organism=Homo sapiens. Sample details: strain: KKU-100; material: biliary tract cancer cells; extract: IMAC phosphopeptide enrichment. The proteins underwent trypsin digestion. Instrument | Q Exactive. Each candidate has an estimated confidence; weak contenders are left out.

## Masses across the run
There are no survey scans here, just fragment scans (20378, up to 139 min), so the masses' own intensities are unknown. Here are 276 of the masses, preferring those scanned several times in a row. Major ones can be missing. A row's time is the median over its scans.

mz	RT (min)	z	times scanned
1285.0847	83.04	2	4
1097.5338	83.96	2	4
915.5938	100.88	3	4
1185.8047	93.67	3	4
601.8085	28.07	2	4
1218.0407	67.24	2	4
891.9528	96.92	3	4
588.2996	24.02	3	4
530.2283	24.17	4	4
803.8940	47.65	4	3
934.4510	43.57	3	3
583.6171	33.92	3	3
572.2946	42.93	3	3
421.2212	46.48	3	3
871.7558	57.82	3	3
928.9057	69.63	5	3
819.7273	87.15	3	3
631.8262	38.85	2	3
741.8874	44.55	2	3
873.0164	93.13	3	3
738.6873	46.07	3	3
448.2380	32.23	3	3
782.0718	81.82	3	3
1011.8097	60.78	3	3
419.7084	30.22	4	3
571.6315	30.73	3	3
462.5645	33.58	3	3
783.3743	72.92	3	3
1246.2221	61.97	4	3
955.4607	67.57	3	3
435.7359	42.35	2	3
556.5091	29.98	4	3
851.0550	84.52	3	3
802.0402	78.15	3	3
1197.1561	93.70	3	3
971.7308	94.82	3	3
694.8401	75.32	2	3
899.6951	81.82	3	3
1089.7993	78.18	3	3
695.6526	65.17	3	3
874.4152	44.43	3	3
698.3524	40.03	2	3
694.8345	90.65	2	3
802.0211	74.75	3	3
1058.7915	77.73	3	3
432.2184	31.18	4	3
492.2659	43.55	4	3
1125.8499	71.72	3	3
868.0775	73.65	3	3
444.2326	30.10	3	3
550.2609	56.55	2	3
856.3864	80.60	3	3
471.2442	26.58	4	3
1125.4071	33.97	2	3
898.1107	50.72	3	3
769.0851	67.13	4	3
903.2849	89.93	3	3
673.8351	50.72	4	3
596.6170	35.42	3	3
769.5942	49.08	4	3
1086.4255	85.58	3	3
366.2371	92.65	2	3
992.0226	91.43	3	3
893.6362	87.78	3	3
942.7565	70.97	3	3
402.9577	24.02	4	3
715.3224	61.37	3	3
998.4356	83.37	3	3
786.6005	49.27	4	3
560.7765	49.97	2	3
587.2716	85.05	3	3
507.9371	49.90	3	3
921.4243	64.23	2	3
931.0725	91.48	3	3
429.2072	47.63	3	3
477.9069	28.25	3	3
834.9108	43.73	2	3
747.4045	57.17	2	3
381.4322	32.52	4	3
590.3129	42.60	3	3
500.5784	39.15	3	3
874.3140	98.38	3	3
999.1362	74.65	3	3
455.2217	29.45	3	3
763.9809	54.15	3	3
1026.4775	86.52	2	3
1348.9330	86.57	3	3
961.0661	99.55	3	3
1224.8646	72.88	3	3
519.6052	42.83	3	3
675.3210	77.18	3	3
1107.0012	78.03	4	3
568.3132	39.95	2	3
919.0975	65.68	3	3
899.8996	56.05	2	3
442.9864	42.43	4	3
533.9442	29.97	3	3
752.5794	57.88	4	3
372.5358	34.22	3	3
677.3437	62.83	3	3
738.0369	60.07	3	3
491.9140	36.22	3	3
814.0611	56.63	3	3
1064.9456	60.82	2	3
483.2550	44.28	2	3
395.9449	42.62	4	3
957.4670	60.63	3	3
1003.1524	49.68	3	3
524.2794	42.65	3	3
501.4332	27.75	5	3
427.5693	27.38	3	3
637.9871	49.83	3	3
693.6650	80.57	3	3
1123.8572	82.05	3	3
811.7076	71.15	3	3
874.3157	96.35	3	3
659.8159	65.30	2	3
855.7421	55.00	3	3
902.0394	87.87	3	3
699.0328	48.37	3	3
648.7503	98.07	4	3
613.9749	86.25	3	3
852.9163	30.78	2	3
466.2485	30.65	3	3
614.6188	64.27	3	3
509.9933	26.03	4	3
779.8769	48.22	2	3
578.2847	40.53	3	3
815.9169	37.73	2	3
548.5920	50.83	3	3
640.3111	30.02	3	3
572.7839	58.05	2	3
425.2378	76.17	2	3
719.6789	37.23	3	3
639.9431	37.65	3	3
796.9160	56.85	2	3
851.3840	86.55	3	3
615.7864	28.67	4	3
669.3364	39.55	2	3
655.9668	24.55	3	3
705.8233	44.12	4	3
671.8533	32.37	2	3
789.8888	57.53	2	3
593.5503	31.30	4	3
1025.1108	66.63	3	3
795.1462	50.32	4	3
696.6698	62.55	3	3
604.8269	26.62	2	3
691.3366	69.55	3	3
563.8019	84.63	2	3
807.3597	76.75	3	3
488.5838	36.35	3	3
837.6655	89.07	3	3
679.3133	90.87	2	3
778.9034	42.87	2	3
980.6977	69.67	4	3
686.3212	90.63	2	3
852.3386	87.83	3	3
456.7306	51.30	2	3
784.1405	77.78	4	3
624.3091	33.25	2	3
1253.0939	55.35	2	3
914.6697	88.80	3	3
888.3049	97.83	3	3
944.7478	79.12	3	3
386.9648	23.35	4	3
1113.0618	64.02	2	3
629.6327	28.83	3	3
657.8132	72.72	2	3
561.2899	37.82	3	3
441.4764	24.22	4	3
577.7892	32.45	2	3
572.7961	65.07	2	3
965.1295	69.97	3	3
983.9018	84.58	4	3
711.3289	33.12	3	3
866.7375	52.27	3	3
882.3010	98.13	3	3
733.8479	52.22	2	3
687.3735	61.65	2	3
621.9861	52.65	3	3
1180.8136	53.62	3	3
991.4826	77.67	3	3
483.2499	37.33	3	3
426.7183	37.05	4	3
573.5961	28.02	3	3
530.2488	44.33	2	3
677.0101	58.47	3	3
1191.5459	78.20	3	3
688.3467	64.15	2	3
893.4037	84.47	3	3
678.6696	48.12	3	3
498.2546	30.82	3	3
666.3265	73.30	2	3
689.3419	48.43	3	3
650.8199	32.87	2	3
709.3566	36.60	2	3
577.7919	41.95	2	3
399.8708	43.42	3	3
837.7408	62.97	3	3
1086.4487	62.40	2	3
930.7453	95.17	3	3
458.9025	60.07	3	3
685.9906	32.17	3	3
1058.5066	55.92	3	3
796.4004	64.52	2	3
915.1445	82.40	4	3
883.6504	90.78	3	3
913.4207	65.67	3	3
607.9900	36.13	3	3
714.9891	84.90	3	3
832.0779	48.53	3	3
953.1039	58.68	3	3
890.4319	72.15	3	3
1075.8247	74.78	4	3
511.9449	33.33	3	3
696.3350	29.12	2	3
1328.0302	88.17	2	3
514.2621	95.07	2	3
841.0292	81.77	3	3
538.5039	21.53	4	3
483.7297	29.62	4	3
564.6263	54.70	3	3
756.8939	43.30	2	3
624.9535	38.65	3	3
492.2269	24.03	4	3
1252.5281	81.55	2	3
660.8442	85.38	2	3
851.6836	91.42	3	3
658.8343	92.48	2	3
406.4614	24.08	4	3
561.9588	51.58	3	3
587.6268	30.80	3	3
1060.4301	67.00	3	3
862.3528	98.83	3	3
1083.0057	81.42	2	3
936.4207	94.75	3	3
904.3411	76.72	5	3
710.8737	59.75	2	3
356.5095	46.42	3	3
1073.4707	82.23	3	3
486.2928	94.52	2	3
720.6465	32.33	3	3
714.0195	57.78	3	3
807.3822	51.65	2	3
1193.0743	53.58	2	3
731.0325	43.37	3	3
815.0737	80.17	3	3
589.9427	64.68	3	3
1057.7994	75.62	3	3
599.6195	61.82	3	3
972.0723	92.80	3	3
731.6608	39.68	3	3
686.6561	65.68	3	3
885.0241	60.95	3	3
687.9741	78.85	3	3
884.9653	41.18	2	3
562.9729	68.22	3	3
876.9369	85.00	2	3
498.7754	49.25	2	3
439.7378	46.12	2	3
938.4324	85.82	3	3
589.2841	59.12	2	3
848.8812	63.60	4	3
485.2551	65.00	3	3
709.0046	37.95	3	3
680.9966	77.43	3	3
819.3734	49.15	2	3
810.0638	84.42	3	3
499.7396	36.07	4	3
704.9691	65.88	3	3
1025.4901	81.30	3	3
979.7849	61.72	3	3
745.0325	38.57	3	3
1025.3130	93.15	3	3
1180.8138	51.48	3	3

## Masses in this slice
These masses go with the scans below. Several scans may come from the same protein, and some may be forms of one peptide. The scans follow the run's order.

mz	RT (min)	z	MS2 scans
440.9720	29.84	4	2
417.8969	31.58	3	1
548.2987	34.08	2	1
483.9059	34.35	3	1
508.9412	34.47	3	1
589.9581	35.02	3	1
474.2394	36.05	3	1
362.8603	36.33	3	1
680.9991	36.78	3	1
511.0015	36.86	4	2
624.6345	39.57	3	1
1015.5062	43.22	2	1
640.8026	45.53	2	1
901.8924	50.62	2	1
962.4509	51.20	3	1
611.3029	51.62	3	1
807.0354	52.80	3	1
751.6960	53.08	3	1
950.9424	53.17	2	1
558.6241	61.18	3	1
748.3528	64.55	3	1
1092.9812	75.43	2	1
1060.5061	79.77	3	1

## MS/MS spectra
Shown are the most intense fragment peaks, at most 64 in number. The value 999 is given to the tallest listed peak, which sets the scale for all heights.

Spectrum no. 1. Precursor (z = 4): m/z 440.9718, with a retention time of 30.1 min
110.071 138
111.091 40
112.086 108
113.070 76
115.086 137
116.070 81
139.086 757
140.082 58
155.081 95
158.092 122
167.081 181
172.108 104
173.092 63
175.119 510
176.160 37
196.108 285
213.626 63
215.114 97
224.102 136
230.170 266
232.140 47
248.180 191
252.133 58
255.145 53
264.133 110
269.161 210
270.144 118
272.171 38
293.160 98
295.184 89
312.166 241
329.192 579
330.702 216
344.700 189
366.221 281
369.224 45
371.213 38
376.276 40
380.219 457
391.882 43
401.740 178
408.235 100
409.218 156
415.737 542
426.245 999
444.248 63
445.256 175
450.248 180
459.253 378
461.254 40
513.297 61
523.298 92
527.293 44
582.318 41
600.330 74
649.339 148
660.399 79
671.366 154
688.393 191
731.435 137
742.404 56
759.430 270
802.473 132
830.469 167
Peak labels: 112.086 imm R-NH3 | 155.081 internal PG | 158.092 y1-NH3 | 175.119 y1 | 213.626 y4++ | 215.114 y2-NH3 | 230.170 tag ion | 232.140 y2 | 252.133 internal PPG | 312.166 y3-NH3 | 329.192 y3 | 344.700 b5++ | 371.213 b6-H2O++ | 380.219 b6++ | 408.235 y4-H2O | 409.218 y4-NH3 | 415.737 b7++ | 426.245 y4 | 450.248 b8-H2O++ | 459.253 b8++ | 513.297 b3-NH3 | 523.298 y5 | 600.330 b4-NH3 | 649.339 y7-H3PO4 | 660.399 a5 | 671.366 b5-NH3 | 688.393 b5 | 731.435 a6 | 742.404 b6-NH3 | 759.430 b6 | 802.473 a7 | 830.469 b7
Potential peptides:
1. [TMT6plex]-RGSSAAASPGS[Phospho]PPPGR, 90%
2. [TMT6plex]-RGSSAAAS[Phospho]PGSPPPGR, 10%
The doubt is over which residue is modified.
From: Serine/threonine-protein kinase 32C (STK32C, Q86UX6)

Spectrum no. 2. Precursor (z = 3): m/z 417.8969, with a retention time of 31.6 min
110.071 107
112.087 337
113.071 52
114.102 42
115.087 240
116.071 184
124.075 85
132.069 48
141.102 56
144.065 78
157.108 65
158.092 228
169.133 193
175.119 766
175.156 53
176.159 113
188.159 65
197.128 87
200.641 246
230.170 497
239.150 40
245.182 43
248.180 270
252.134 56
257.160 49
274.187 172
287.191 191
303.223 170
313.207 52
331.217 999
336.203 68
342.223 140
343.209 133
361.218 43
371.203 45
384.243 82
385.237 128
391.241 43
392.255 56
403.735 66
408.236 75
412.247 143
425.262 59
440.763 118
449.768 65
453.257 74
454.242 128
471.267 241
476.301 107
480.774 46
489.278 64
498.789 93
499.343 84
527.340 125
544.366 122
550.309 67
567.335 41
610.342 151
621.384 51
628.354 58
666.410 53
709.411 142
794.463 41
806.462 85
Peak labels: 112.087 imm R-NH3 | 157.108 y1-H2O | 158.092 y1-NH3 | 169.133 internal PV-CO | 175.119 y1 | 197.128 internal PV | 230.170 tag ion | 257.160 y2-NH3 | 274.187 y2 | 303.223 a1 | 331.217 b1 | 342.223 b4++ | 343.209 y3-H3PO4 | 385.237 precursor-H3PO4+++ | 412.247 y7-H3PO4++ | 440.763 b6-H3PO4++ | 471.267 y4-H3PO4 | 499.343 a3 | 527.340 b3 | 666.410 b4-NH3 | 794.463 b5-NH3
Potential peptides:
1. [TMT6plex]-TPVRQS[Phospho]VR, 99%
From: Rho GTPase-activating protein 11A (ARHGAP11A, Q6P4F7)

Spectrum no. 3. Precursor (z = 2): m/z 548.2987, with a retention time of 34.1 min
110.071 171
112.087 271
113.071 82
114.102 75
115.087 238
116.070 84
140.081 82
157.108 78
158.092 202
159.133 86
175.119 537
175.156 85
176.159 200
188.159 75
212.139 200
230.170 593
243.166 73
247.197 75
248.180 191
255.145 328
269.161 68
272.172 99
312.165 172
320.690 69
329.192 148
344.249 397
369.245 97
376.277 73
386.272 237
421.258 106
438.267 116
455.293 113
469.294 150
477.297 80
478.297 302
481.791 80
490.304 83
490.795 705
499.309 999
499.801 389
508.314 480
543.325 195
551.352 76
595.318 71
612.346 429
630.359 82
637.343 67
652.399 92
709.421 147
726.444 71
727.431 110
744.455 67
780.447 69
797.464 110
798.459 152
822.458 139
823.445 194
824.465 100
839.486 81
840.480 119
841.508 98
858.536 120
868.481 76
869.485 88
Peak labels: 112.087 imm R-NH3 | 157.108 y1-H2O | 158.092 y1-NH3 | 175.119 y1 | 230.170 tag ion | 255.145 y2-NH3 | 272.172 y2 | 312.165 y3-NH3 | 329.192 y3 | 386.272 b1 | 455.293 b2-H3PO4 | 499.309 precursor-H3PO4++ | 543.325 y5 | 612.346 y6-H3PO4 | 726.444 b5-H3PO4
Potential peptides:
1. [TMT6plex]-RS[Phospho]LTGPR, 95%
From: Zinc finger protein 446 (ZNF446, Q9NWS9)

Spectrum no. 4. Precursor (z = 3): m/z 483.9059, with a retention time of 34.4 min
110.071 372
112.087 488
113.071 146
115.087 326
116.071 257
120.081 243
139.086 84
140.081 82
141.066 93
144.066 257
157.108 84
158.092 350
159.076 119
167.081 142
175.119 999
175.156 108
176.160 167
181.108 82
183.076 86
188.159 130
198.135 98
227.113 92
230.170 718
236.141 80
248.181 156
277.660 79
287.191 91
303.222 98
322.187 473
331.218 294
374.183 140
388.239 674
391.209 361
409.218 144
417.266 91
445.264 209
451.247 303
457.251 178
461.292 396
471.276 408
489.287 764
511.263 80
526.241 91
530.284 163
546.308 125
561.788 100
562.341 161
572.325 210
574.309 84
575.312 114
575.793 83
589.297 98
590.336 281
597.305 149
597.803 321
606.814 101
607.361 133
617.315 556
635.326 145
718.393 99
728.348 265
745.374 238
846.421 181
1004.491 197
Peak labels: 112.087 imm R-NH3 | 120.081 imm F | 141.066 internal GT-H2O | 157.108 y1-H2O | 158.092 y1-NH3 | 159.076 internal GT | 175.119 y1 | 230.170 tag ion | 303.222 a1 | 322.187 y2 | 331.218 b1 | 388.239 b2 | 391.209 y3-H3PO4 | 451.247 precursor-H3PO4+++ | 461.292 a3 | 471.276 b3-H2O | 489.287 b3 | 511.263 y9-H3PO4++ | 562.341 a4 | 572.325 b4-H2O | 590.336 b4 | 718.393 b5
Potential peptides:
1. [TMT6plex]-TGTTQSRS[Phospho]FR, 60%
2. [TMT6plex]-TGTTQS[Phospho]RSFR, 35%
The doubt is over which residue is modified.
From: PDZ and LIM domain protein 5 (PDLIM5, Q96HC4)

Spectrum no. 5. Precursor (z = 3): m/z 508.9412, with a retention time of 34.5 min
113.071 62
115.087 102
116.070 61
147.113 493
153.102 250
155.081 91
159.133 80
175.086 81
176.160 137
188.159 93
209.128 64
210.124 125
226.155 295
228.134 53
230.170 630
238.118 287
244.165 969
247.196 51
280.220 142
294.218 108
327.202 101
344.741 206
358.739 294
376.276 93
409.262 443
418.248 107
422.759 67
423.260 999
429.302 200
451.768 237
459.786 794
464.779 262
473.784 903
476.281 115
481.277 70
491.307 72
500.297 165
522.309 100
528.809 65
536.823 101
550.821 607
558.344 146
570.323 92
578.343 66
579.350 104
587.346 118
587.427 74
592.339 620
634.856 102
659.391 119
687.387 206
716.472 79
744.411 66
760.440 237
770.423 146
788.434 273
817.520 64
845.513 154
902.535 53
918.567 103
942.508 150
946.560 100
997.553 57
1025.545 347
Peak labels: 230.170 tag ion | 294.218 b1++ | 358.739 b2++ | 409.262 b3++ | 500.297 b5-H2O++ | 587.427 b1 | 716.472 b2 | 817.520 b3
Potential peptides:
1. [TMT6plex]-K[TMT6plex]ETAEM[Oxidation]ADR, 75%
From: Ras-associated and pleckstrin homology domains-containing protein 1 (RAPH1, Q70E73), if the peptide is right

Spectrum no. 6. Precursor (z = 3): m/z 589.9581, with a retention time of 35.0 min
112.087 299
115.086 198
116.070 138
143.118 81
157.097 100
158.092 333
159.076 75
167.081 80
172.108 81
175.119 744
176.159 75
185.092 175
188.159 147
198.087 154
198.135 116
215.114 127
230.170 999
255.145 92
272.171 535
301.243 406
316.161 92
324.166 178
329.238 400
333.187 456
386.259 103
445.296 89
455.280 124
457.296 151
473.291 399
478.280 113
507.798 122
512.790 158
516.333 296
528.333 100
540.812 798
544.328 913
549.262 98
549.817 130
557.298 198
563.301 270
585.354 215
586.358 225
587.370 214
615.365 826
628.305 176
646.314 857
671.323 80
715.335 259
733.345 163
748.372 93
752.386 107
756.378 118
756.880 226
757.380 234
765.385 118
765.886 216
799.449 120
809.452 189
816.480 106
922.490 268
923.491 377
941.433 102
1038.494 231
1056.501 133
Peak labels: 112.087 imm R-NH3 | 157.097 internal PS-CO | 158.092 y1-NH3 | 159.076 internal SA | 167.081 internal PS-H2O | 175.119 y1 | 185.092 internal PS | 215.114 y2-NH3 | 230.170 tag ion | 301.243 a1 | 316.161 y3-NH3 | 329.238 b1 | 333.187 y3 | 386.259 b2 | 445.296 a3 | 455.280 b3-H2O | 473.291 b3 | 478.280 b8++ | 512.790 b9-H3PO4++ | 516.333 a4 | 544.328 b4 | 549.262 y5 | 557.298 precursor-H3PO4+++ | 587.370 a5 | 615.365 b5 | 628.305 y6-H2O | 646.314 y6 | 671.323 y14-H3PO4++ | 715.335 y7-H3PO4 | 799.449 b7
Potential peptides:
1. [TMT6plex]-VGSAAPSRS[Phospho]PSETGR, 95%
From: Protein FAM8A1 (FAM8A1, Q9UBU6)

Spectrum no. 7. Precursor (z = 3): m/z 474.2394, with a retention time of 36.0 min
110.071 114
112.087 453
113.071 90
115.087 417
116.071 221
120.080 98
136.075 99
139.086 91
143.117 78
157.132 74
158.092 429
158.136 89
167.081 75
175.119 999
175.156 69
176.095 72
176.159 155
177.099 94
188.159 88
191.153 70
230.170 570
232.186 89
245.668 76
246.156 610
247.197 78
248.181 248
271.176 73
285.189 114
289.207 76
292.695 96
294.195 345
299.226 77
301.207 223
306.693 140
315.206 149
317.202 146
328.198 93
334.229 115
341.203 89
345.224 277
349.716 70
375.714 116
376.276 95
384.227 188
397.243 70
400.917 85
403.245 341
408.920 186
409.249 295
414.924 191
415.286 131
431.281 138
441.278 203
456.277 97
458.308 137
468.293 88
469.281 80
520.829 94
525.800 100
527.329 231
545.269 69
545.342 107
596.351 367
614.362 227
Peak labels: 112.087 imm R-NH3 | 158.092 y1-NH3 | 175.119 y1 | 230.170 tag ion | 271.176 y2-NH3 | 289.207 a1 | 306.693 b3-NH3++ | 315.206 b3++ | 317.202 b1 | 328.198 y3-NH3 | 345.224 y3 | 349.716 b4-H3PO4++ | 441.278 y4-NH3 | 456.277 b2-NH3 | 458.308 y4 | 527.329 y5-H3PO4
Potential peptides:
1. [TMT6plex]-SRRS[Phospho]S[Phospho]IGLR, 95%
From: Cell division cycle-associated 7-like protein (CDCA7L, Q96GN5)

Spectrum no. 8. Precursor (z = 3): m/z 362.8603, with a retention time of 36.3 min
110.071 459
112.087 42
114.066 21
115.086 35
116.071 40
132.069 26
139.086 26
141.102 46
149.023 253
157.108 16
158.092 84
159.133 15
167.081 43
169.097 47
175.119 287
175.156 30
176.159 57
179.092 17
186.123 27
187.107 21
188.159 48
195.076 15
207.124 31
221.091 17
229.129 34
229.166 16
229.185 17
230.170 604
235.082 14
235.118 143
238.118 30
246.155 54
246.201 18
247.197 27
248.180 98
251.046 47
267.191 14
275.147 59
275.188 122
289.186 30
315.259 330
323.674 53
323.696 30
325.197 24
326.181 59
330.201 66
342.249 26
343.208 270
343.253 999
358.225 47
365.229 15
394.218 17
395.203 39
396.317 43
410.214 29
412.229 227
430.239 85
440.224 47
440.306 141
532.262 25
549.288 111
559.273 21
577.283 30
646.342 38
Peak labels: 110.071 imm H | 112.087 imm R-NH3 | 141.102 internal PA-CO | 157.108 y1-H2O | 158.092 y1-NH3 | 169.097 internal PA | 175.119 y1 | 207.124 internal PH-CO | 229.129 y2-NH3 | 230.170 tag ion | 235.118 internal PH | 246.155 y2 | 275.147 y5-H3PO4++ | 289.186 b3++ | 315.259 a1 | 323.674 y6-H3PO4++ | 323.696 b4-H3PO4++ | 325.197 y3-H2O | 326.181 y3-NH3 | 330.201 precursor-H3PO4+++ | 343.208 y3 | 343.253 b1 | 412.229 y4-H3PO4 | 440.306 b2 | 549.288 y5-H3PO4 | 646.342 y6-H3PO4
Potential peptides:
1. [TMT6plex]-IPHS[Phospho]PAR, 99%
From: Liprin-alpha-1 (PPFIA1, Q13136)

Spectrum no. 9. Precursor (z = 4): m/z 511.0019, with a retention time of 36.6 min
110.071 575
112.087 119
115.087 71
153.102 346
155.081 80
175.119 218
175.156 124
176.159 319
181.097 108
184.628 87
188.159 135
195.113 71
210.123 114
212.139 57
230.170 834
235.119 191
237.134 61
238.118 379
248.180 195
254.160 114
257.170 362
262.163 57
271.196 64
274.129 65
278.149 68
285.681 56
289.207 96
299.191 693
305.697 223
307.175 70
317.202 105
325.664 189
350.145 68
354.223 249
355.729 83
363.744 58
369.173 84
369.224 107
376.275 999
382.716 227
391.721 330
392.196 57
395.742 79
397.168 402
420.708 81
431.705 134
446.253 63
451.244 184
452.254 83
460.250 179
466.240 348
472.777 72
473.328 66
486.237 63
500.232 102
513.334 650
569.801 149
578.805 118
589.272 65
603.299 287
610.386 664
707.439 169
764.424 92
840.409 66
Peak labels: 110.071 imm H | 112.087 imm R-NH3 | 155.081 internal PG | 195.113 internal PP | 230.170 tag ion | 235.119 internal HP | 254.160 internal PR | 257.170 y2++ | 305.697 y3++ | 325.664 b3++ | 350.145 internal PDH | 354.223 y4++ | 369.173 a1 | 376.275 y1 | 382.716 b5-H3PO4++ | 395.742 y5-H3PO4++ | 397.168 b1 | 431.705 b5++ | 451.244 b6-H3PO4++ | 466.240 internal PRPD | 472.777 y7-H3PO4++ | 500.232 b6++ | 513.334 y2 | 603.299 internal PRPDH | 610.386 y3 | 707.439 y4 | 764.424 b5-H3PO4
Potential peptides:
1. [TMT6plex]-S[Phospho]PRPDHPGT[Phospho]PPHK[TMT6plex], 99%
From: Wee1-like protein kinase (WEE1, P30291)

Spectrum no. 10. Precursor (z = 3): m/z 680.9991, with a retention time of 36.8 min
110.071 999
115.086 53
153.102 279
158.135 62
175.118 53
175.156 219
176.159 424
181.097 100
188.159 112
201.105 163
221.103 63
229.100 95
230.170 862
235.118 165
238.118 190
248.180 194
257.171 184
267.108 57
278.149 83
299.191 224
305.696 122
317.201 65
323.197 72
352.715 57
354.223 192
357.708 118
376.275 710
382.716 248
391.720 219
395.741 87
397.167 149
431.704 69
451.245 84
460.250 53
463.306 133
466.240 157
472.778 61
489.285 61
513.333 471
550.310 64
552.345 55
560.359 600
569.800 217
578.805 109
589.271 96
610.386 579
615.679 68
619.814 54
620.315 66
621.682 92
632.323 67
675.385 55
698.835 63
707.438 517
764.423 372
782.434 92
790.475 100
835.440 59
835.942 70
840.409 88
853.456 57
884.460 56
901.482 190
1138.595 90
The same neutral mass as scan 9, in a different charge state and at about the same time. Recurring here: scan 9's b5++, y1, y2, y2++, y3, y3++, y4 and y4++.
Peak labels: 110.071 imm H | 230.170 tag ion | 235.118 internal HP | 257.171 y2++ | 305.696 y3++ | 354.223 y4++ | 376.275 y1 | 382.716 b5-H3PO4++ | 395.741 y5-H3PO4++ | 397.167 b1 | 431.704 b5++ | 451.245 b6-H3PO4++ | 466.240 internal PRPD | 472.778 y7-H3PO4++ | 513.333 y2 | 552.345 b3-H3PO4 | 610.386 y3 | 707.438 y4 | 764.423 b5-H3PO4 | 790.475 y5-H3PO4 | 901.482 b6-H3PO4
Potential peptides:
1. [TMT6plex]-S[Phospho]PRPDHPGT[Phospho]PPHK[TMT6plex], 99%
From: Wee1-like protein kinase (WEE1, P30291)

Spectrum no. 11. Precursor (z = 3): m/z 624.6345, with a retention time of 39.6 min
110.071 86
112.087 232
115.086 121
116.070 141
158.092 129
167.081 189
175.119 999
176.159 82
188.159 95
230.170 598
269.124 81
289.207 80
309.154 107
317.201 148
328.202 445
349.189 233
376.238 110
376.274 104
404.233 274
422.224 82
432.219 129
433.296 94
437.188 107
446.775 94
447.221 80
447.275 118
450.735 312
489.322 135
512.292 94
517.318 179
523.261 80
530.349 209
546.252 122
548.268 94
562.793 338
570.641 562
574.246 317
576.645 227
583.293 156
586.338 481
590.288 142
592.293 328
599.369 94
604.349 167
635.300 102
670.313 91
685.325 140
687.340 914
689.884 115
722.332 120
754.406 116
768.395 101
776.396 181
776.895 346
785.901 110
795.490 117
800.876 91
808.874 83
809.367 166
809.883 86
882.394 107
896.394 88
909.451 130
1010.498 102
Peak labels: 112.087 imm R-NH3 | 158.092 y1-NH3 | 175.119 y1 | 230.170 tag ion | 289.207 a1 | 317.201 b1 | 376.238 a2 | 404.233 b2 | 422.224 y8++ | 432.219 y4 | 489.322 a3 | 517.318 b3 | 586.338 b4-H2O | 590.288 y6 | 604.349 b4 | 670.313 b10++ | 687.340 y7
Potential peptides:
1. [TMT6plex]-SSLSPT[Phospho]M[Oxidation]RPGTGAER, 75%
2. [TMT6plex]-SSLS[Phospho]PTM[Oxidation]RPGTGAER, 25%
The doubt is over which residue is modified.
From: Isoform 2 of Pre-mRNA-processing factor 40 homolog A (PRPF40A, O75400-2) (or a close relative)

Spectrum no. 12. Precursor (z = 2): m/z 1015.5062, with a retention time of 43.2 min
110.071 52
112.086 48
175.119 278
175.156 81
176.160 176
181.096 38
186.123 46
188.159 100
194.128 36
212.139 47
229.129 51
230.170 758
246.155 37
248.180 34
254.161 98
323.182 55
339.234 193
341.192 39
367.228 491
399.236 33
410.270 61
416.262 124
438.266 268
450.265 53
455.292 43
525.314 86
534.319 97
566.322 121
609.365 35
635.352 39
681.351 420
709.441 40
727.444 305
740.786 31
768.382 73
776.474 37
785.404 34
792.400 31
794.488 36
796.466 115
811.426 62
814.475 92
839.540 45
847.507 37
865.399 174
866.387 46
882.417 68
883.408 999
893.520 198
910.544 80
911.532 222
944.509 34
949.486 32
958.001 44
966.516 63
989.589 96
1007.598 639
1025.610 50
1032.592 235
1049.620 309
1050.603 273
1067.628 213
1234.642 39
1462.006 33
Peak labels: 110.071 imm H | 112.086 imm R-NH3 | 175.119 y1 | 229.129 y2-NH3 | 230.170 tag ion | 246.155 y2 | 254.161 internal PR | 339.234 a1 | 367.228 b1 | 399.236 y4-NH3 | 410.270 a2 | 416.262 y4 | 438.266 b2 | 525.314 y10-H3PO4++ | 566.322 b3 | 681.351 b4 | 727.444 y7 | 768.382 b5 | 796.466 y8-H3PO4 | 865.399 b6-H2O | 866.387 b6-NH3 | 883.408 b6 | 966.516 precursor-H3PO4++ | 1049.620 y10-H3PO4
Potential peptides:
1. [TMT6plex]-HAQDSDPRS[Phospho]PTLGIAR, 98%
From: Cell division cycle-associated protein 3 (CDCA3, Q99618)

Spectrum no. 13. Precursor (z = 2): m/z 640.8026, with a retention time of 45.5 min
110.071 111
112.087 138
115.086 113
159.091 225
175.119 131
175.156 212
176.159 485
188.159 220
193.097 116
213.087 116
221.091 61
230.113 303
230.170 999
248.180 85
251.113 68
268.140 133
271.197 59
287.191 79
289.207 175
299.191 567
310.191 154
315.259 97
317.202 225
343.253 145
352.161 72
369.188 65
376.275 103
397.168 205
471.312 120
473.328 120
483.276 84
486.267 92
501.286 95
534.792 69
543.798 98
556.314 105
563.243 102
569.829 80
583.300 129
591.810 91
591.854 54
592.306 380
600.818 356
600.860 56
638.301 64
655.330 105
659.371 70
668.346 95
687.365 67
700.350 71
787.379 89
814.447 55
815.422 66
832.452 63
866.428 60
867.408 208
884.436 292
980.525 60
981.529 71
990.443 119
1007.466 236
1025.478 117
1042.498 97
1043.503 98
Peak labels: 112.087 imm R-NH3 | 159.091 imm W | 213.087 y2-NH3 | 230.113 y2 | 230.170 tag ion | 369.188 y3-NH3 | 397.168 b1 | 483.276 b3-H3PO4 | 563.243 b3-H2O | 591.810 precursor-H3PO4++ | 700.350 y5 | 787.379 y6 | 866.428 y7-H2O | 867.408 y7-NH3 | 884.436 y7
Potential peptides:
1. [TMT6plex]-S[Phospho]PSWQRPN, 99%
From: PDZ and LIM domain protein 5 (PDLIM5, Q96HC4)

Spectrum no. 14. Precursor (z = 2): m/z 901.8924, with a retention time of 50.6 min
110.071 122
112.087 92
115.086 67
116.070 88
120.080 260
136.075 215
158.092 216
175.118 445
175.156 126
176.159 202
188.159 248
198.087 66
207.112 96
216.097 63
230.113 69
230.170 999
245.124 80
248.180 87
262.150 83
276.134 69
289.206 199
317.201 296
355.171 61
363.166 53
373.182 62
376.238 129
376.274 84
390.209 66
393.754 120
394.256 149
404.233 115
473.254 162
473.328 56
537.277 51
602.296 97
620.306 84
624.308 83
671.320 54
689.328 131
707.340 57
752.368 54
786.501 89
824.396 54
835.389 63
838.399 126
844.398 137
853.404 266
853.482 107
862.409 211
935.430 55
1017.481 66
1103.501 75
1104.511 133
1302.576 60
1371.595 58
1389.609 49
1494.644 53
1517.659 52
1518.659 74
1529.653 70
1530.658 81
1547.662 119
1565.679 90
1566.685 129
Peak labels: 112.087 imm R-NH3 | 120.080 imm F | 136.075 imm Y | 158.092 y1-NH3 | 175.118 y1 | 230.170 tag ion | 245.124 y2-NH3 | 262.150 y2 | 289.206 a1 | 317.201 b1 | 363.166 internal QSF | 373.182 y3-NH3 | 376.238 a2 | 390.209 y3 | 404.233 b2 | 473.254 b3-H2O | 537.277 y4 | 602.296 b4-H2O | 620.306 b4 | 624.308 y5 | 689.328 b5-H2O | 707.340 b5 | 752.368 y6
Potential peptides:
1. [TMT6plex]-SSSESYT[Phospho]QSFQSR, 45%
2. [TMT6plex]-SSSESY[Phospho]TQSFQSR, 25%
3. [TMT6plex]-SSS[Phospho]ESYTQSFQSR, 15%
4. [TMT6plex]-SSSES[Phospho]YTQSFQSR, 10%
The doubt is over which residue is modified.
From: Phosphatidylinositol 4-kinase type 2-alpha (PI4K2A, Q9BTU6)

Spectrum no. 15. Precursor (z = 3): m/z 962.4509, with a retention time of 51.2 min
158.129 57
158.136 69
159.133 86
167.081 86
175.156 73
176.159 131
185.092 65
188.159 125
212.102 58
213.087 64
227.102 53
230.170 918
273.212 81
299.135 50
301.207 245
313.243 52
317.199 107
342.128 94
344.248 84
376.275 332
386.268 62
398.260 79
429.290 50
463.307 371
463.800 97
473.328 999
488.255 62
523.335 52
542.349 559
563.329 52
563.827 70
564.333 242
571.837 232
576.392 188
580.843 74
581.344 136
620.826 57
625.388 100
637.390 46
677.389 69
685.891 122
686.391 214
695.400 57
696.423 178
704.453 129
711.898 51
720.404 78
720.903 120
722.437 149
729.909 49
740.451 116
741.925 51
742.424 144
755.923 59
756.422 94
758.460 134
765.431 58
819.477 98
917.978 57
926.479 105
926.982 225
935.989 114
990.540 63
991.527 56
Peak labels: 230.170 tag ion | 342.128 internal PED | 376.275 y1 | 386.268 b1 | 429.290 b3++ | 463.800 b4-H3PO4++ | 473.328 y2 | 542.349 y3-H3PO4 | 571.837 b6-H3PO4++ | 620.826 b6++ | 685.891 b8-H3PO4++ | 740.451 y5-H3PO4
Potential peptides:
1. [TMT6plex]-RK[TMT6plex]NS[Phospho]TDLDS[Phospho]APEDPTS[Phospho]PK[TMT6plex], 80%
2. [TMT6plex]-RK[TMT6plex]NST[Phospho]DLDS[Phospho]APEDPTS[Phospho]PK[TMT6plex], 5%
The doubt is over which residue is modified.
From: Protein capicua homolog (CIC, Q96RK0)

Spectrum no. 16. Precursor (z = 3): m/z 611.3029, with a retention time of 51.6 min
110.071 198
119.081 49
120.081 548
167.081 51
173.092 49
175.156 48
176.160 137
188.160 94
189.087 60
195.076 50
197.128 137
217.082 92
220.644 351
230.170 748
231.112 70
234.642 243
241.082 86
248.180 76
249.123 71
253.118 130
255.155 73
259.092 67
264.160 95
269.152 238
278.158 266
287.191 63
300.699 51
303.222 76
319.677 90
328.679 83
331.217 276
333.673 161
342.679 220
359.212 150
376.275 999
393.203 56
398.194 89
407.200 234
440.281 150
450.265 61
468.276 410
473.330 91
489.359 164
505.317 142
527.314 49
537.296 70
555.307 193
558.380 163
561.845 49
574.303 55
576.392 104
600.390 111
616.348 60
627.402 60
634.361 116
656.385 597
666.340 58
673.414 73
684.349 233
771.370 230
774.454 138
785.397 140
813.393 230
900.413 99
Peak labels: 110.071 imm H | 120.081 imm F | 189.087 internal SE-CO | 217.082 internal SE | 230.170 tag ion | 234.642 b2++ | 241.082 internal EE-H2O | 259.092 internal EE | 269.152 b3-H2O++ | 278.158 b3++ | 303.222 a1 | 331.217 b1 | 333.673 b4-H2O++ | 342.679 b4++ | 376.275 y1 | 398.194 b5-H2O++ | 407.200 b5++ | 440.281 a2 | 450.265 b2-H2O | 468.276 b2 | 489.359 y2 | 527.314 a3 | 537.296 b3-H2O | 555.307 b3 | 558.380 y3-H2O | 576.392 y3 | 666.340 b4-H2O | 673.414 y4-H2O | 684.349 b4 | 774.454 y5-H3PO4 | 785.397 a5 | 813.393 b5
Potential peptides:
1. [TMT6plex]-THSEEFT[Phospho]N[Deamidated]SLK[TMT6plex], 75%
2. [TMT6plex]-THSEEFT[Phospho]NSLK[TMT6plex] via the M+1 peak, 10%
The 1 Da shift has two readings: isotope or deamidation.
From: SH2 domain-containing protein 4A (SH2D4A, Q9H788)

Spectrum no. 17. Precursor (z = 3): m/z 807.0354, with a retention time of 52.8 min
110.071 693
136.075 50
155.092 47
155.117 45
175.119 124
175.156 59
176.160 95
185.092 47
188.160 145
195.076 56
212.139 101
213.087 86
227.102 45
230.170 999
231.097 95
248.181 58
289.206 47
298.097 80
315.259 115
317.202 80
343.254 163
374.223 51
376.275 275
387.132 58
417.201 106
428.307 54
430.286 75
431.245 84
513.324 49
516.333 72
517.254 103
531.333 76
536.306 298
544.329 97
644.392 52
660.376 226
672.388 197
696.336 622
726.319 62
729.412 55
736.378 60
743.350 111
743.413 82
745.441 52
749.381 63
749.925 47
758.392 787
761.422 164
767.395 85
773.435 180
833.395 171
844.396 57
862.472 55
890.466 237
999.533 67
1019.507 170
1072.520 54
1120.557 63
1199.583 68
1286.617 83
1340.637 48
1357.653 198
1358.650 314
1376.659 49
Peak labels: 110.071 imm H | 230.170 tag ion | 315.259 a1 | 343.254 b1 | 376.275 y1 | 417.201 y4++ | 430.286 b2 | 513.324 b3-H2O | 531.333 b3 | 536.306 y2 | 660.376 b4 | 696.336 y3 | 743.413 b5-H2O | 761.422 b5 | 833.395 y4 | 862.472 a6 | 890.466 b6 | 1019.507 b7 | 1072.520 y7-H3PO4 | 1120.557 b8
Potential peptides:
1. [TMT6plex]-ISTETEETEGS[Phospho]LHC[Carbamidomethyl]C[Carbamidomethyl]K[TMT6plex], 95%
From: Ubiquitin carboxyl-terminal hydrolase 15 (USP15, Q9Y4E8)

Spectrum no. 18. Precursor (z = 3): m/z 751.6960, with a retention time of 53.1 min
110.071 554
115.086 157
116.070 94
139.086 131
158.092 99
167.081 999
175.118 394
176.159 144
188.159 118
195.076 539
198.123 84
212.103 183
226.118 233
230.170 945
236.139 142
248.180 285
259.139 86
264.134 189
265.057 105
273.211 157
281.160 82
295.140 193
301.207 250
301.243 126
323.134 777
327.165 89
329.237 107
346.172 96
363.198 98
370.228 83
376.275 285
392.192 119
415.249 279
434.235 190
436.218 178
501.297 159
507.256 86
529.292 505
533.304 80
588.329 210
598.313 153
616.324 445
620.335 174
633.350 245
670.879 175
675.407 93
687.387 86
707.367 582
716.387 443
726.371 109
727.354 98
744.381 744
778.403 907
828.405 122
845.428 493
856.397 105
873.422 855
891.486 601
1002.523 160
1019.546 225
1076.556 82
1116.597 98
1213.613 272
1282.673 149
Peak labels: 158.092 y1-NH3 | 175.118 y1 | 198.123 internal PQ-CO | 226.118 internal PQ | 230.170 tag ion | 259.139 y2-NH3 | 265.057 internal PS[Phospho] | 273.211 a1 | 301.207 b1 | 346.172 y3-NH3 | 363.198 y3 | 415.249 b2 | 434.235 y4 | 501.297 a3 | 529.292 b3 | 533.304 y5 | 588.329 a4 | 598.313 b4-H2O | 616.324 b4 | 620.335 y6 | 707.367 y7 | 716.387 a5 | 726.371 b5-H2O | 727.354 b5-NH3 | 744.381 b5 | 778.403 y8 | 845.428 a6 | 856.397 b6-NH3 | 873.422 b6 | 891.486 y9 | 1002.523 y10-NH3 | 1019.546 y10 | 1116.597 y11 | 1282.673 y13-H3PO4
Potential peptides:
1. [TMT6plex]-ANNSQEPS[Phospho]PQLASSVASTR, 99%
From: PDZ and LIM domain protein 5 (PDLIM5, Q96HC4)

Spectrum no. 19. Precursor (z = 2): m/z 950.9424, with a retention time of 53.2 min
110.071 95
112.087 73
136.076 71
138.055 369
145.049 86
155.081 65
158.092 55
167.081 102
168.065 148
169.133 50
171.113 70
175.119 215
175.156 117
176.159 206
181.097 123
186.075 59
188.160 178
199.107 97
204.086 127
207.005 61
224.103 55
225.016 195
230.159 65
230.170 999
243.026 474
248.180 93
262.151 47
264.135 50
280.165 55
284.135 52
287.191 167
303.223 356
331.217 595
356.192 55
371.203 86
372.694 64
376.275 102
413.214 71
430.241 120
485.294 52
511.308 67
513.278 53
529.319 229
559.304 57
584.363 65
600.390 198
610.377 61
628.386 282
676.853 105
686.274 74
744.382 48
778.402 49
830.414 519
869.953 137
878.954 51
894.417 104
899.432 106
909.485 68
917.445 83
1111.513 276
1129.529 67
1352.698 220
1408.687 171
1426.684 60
Peak labels: 112.087 imm R-NH3 | 136.076 imm Y | 158.092 y1-NH3 | 175.119 y1 | 230.170 tag ion | 303.223 a1 | 331.217 b1 | 356.192 y3-NH3 | 413.214 y4-NH3 | 430.241 y4 | 511.308 b3-H2O | 513.278 y5-CH4SO | 529.319 b3 | 600.390 a4 | 610.377 b4-H2O | 628.386 b4 | 830.414 y8-CH4SO | 894.417 y8 | 909.485 b7-H3PO4
Potential peptides:
1. [TMT6plex]-TPTVPDS[Phospho]PGYM[Oxidation]GPTR, 90%
From: Protein MTSS 2 (MTSS2, Q765P7)

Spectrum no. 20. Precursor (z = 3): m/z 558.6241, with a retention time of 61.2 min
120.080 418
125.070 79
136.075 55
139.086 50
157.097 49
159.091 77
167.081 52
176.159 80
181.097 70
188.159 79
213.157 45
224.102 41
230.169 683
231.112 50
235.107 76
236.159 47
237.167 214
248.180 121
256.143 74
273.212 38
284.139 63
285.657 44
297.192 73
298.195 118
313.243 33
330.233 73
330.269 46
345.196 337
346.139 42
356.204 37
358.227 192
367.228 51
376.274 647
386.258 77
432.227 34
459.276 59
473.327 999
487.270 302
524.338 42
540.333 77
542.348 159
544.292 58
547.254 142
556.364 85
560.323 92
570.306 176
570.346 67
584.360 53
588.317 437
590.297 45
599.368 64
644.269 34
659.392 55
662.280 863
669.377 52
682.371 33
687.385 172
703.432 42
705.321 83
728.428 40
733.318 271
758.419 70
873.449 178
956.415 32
Peak labels: 120.080 imm F | 230.169 tag ion | 237.167 y2++ | 330.233 a1 | 358.227 b1 | 376.274 y1 | 459.276 a2 | 473.327 y2 | 487.270 b2 | 556.364 y3-H3PO4 | 560.323 a3 | 570.306 b3-H2O | 588.317 b3 | 659.392 a4 | 669.377 b4-H2O | 687.385 b4 | 703.432 y4-H3PO4 | 758.419 b5 | 873.449 b6
Potential peptides:
1. [TMT6plex]-QETVADFT[Phospho]PK[TMT6plex], 99%
From: Isoform 2 of Pre-mRNA-processing factor 40 homolog A (PRPF40A, O75400-2) (or a close relative)

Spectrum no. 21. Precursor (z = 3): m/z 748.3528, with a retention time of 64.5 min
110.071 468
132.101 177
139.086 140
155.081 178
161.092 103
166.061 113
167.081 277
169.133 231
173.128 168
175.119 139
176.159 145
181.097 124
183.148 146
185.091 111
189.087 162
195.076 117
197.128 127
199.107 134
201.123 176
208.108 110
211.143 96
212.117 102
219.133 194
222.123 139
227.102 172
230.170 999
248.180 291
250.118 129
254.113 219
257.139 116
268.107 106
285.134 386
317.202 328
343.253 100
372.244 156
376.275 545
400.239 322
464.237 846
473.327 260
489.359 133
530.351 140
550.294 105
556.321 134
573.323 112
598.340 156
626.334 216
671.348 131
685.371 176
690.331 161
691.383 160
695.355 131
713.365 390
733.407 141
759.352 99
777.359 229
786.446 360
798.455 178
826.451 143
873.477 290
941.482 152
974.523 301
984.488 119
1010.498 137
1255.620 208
Peak labels: 132.101 y1 | 201.123 y2-H2O | 219.133 y2 | 230.170 tag ion | 317.202 b1 | 400.239 b2-CH4SO | 464.237 b2 | 573.323 y6 | 626.334 b4-CH4SO | 690.331 b4 | 713.365 b5-CH4SO | 759.352 b5-H2O | 777.359 b5 | 786.446 y8 | 826.451 b6-CH4SO | 873.477 y9 | 974.523 y10 | 1255.620 y13-H3PO4
Potential peptides:
1. [TMT6plex]-SM[Oxidation]PESLDS[Phospho]PTSGRPGVTSL, 98%
From: PDZ and LIM domain protein 5 (PDLIM5, Q96HC4)

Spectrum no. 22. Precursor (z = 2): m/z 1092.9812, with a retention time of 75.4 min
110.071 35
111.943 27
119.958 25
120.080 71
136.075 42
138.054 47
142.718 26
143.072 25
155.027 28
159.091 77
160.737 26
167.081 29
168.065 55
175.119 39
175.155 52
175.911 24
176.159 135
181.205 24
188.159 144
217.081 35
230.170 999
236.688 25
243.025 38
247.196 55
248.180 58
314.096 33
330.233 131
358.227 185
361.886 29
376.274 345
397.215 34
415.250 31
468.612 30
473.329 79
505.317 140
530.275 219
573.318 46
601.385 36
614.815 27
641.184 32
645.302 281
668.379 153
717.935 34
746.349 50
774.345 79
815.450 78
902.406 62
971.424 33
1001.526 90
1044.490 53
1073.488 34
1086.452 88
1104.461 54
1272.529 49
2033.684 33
Peak labels: 120.080 imm F | 136.075 imm Y | 159.091 imm W | 230.170 tag ion | 330.233 a1 | 358.227 b1 | 376.274 y1 | 415.250 b2 | 505.317 y2 | 530.275 b3 | 645.302 b4 | 668.379 y3 | 746.349 a5 | 774.345 b5 | 815.450 y4 | 902.406 b6 | 971.424 b7-H3PO4 | 1001.526 y5 | 1086.452 b8-H3PO4 | 1272.529 b9-H3PO4
Potential peptides:
1. [TMT6plex]-QGDDEQS[Phospho]DWFYEK[TMT6plex], 99%
From: G patch domain-containing protein 2 (GPATCH2, Q9NW75)

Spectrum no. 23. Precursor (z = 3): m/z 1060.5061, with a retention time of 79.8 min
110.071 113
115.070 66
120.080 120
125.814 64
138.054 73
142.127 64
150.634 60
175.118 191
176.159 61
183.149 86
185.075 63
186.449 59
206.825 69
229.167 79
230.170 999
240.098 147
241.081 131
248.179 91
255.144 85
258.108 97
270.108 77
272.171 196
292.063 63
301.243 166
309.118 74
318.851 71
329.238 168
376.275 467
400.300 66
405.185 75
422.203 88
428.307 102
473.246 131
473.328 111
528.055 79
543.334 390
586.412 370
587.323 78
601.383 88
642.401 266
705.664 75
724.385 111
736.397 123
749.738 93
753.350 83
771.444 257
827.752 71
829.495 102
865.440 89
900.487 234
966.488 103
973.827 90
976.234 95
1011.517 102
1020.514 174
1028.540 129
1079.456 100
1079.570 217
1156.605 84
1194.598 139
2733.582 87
Peak labels: 110.071 imm H | 175.118 y1 | 230.170 tag ion | 255.144 y2-NH3 | 272.171 y2 | 301.243 a1 | 329.238 b1 | 428.307 b2 | 543.334 b3 | 642.401 b4 | 736.397 y6 | 771.444 b5 | 865.440 y7 | 900.487 b6 | 966.488 y8 | 1011.517 b7-NH3 | 1028.540 b7 | 1079.570 y9 | 1156.605 b8 | 1194.598 y10
Potential peptides:
1. [TMT6plex]-VVDVEEQQLEES[Phospho]GPHDLTETSYLPR, 99%
From: Breast cancer type 1 susceptibility protein (BRCA1, P38398)

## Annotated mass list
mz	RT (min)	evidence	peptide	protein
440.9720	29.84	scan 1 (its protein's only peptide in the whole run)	[TMT6plex]-RGSSAAASPGS[Phospho]PPPGR (site uncertain)	STK32C (rests on one peptide)
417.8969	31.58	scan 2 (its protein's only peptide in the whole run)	[TMT6plex]-TPVRQS[Phospho]VR	ARHGAP11A (rests on one peptide)
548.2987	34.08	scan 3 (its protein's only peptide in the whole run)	[TMT6plex]-RS[Phospho]LTGPR	ZNF446 (rests on one peptide)
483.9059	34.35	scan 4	[TMT6plex]-TGTTQSRS[Phospho]FR (site uncertain)	PDLIM5
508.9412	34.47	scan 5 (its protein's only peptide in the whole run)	[TMT6plex]-K[TMT6plex]ETAEM[Oxidation]ADR (uncertain)	RAPH1, if the peptide is right (rests on one peptide)
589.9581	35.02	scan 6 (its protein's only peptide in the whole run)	[TMT6plex]-VGSAAPSRS[Phospho]PSETGR	FAM8A1 (rests on one peptide)
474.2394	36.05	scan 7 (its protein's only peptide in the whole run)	[TMT6plex]-SRRS[Phospho]S[Phospho]IGLR	CDCA7L (rests on one peptide)
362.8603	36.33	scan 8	[TMT6plex]-IPHS[Phospho]PAR	PPFIA1
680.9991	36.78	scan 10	[TMT6plex]-S[Phospho]PRPDHPGT[Phospho]PPHK[TMT6plex]	WEE1
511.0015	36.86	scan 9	[TMT6plex]-S[Phospho]PRPDHPGT[Phospho]PPHK[TMT6plex]	WEE1
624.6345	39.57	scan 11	[TMT6plex]-SSLSPT[Phospho]M[Oxidation]RPGTGAER (site uncertain)	PRPF40A (or a close relative)
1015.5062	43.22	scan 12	[TMT6plex]-HAQDSDPRS[Phospho]PTLGIAR	CDCA3
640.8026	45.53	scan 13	[TMT6plex]-S[Phospho]PSWQRPN	PDLIM5
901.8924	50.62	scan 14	[TMT6plex]-SSSESYT[Phospho]QSFQSR (site uncertain)	PI4K2A
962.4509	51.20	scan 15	[TMT6plex]-RK[TMT6plex]NS[Phospho]TDLDS[Phospho]APEDPTS[Phospho]PK[TMT6plex] (site uncertain)	CIC
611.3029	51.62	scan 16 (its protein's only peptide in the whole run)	[TMT6plex]-THSEEFT[Phospho]N[Deamidated]SLK[TMT6plex] (uncertain)	SH2D4A (rests on one peptide)
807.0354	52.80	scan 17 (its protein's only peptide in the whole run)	[TMT6plex]-ISTETEETEGS[Phospho]LHC[Carbamidomethyl]C[Carbamidomethyl]K[TMT6plex]	USP15 (rests on one peptide)
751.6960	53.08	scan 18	[TMT6plex]-ANNSQEPS[Phospho]PQLASSVASTR	PDLIM5
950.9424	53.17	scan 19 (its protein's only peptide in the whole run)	[TMT6plex]-TPTVPDS[Phospho]PGYM[Oxidation]GPTR	MTSS2 (rests on one peptide)
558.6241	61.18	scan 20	[TMT6plex]-QETVADFT[Phospho]PK[TMT6plex]	PRPF40A (or a close relative)
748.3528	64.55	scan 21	[TMT6plex]-SM[Oxidation]PESLDS[Phospho]PTSGRPGVTSL	PDLIM5
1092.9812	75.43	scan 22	[TMT6plex]-QGDDEQS[Phospho]DWFYEK[TMT6plex]	GPATCH2
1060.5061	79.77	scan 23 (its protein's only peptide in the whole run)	[TMT6plex]-VVDVEEQQLEES[Phospho]GPHDLTETSYLPR	BRCA1 (rests on one peptide)

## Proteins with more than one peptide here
- Scans 4, 13, 18 and 21: 4 peptides of PDZ and LIM domain protein 5 (PDLIM5, Q96HC4). These scans cover residues 275-284, 306-343 and 360-367 of its 596 residues.
- Scans 11 and 20: 2 peptides of Isoform 2 of Pre-mRNA-processing factor 40 homolog A (PRPF40A, O75400-2). These scans cover residues 10-24 and 339-348 of its 930 residues. Each could also come from a close relative.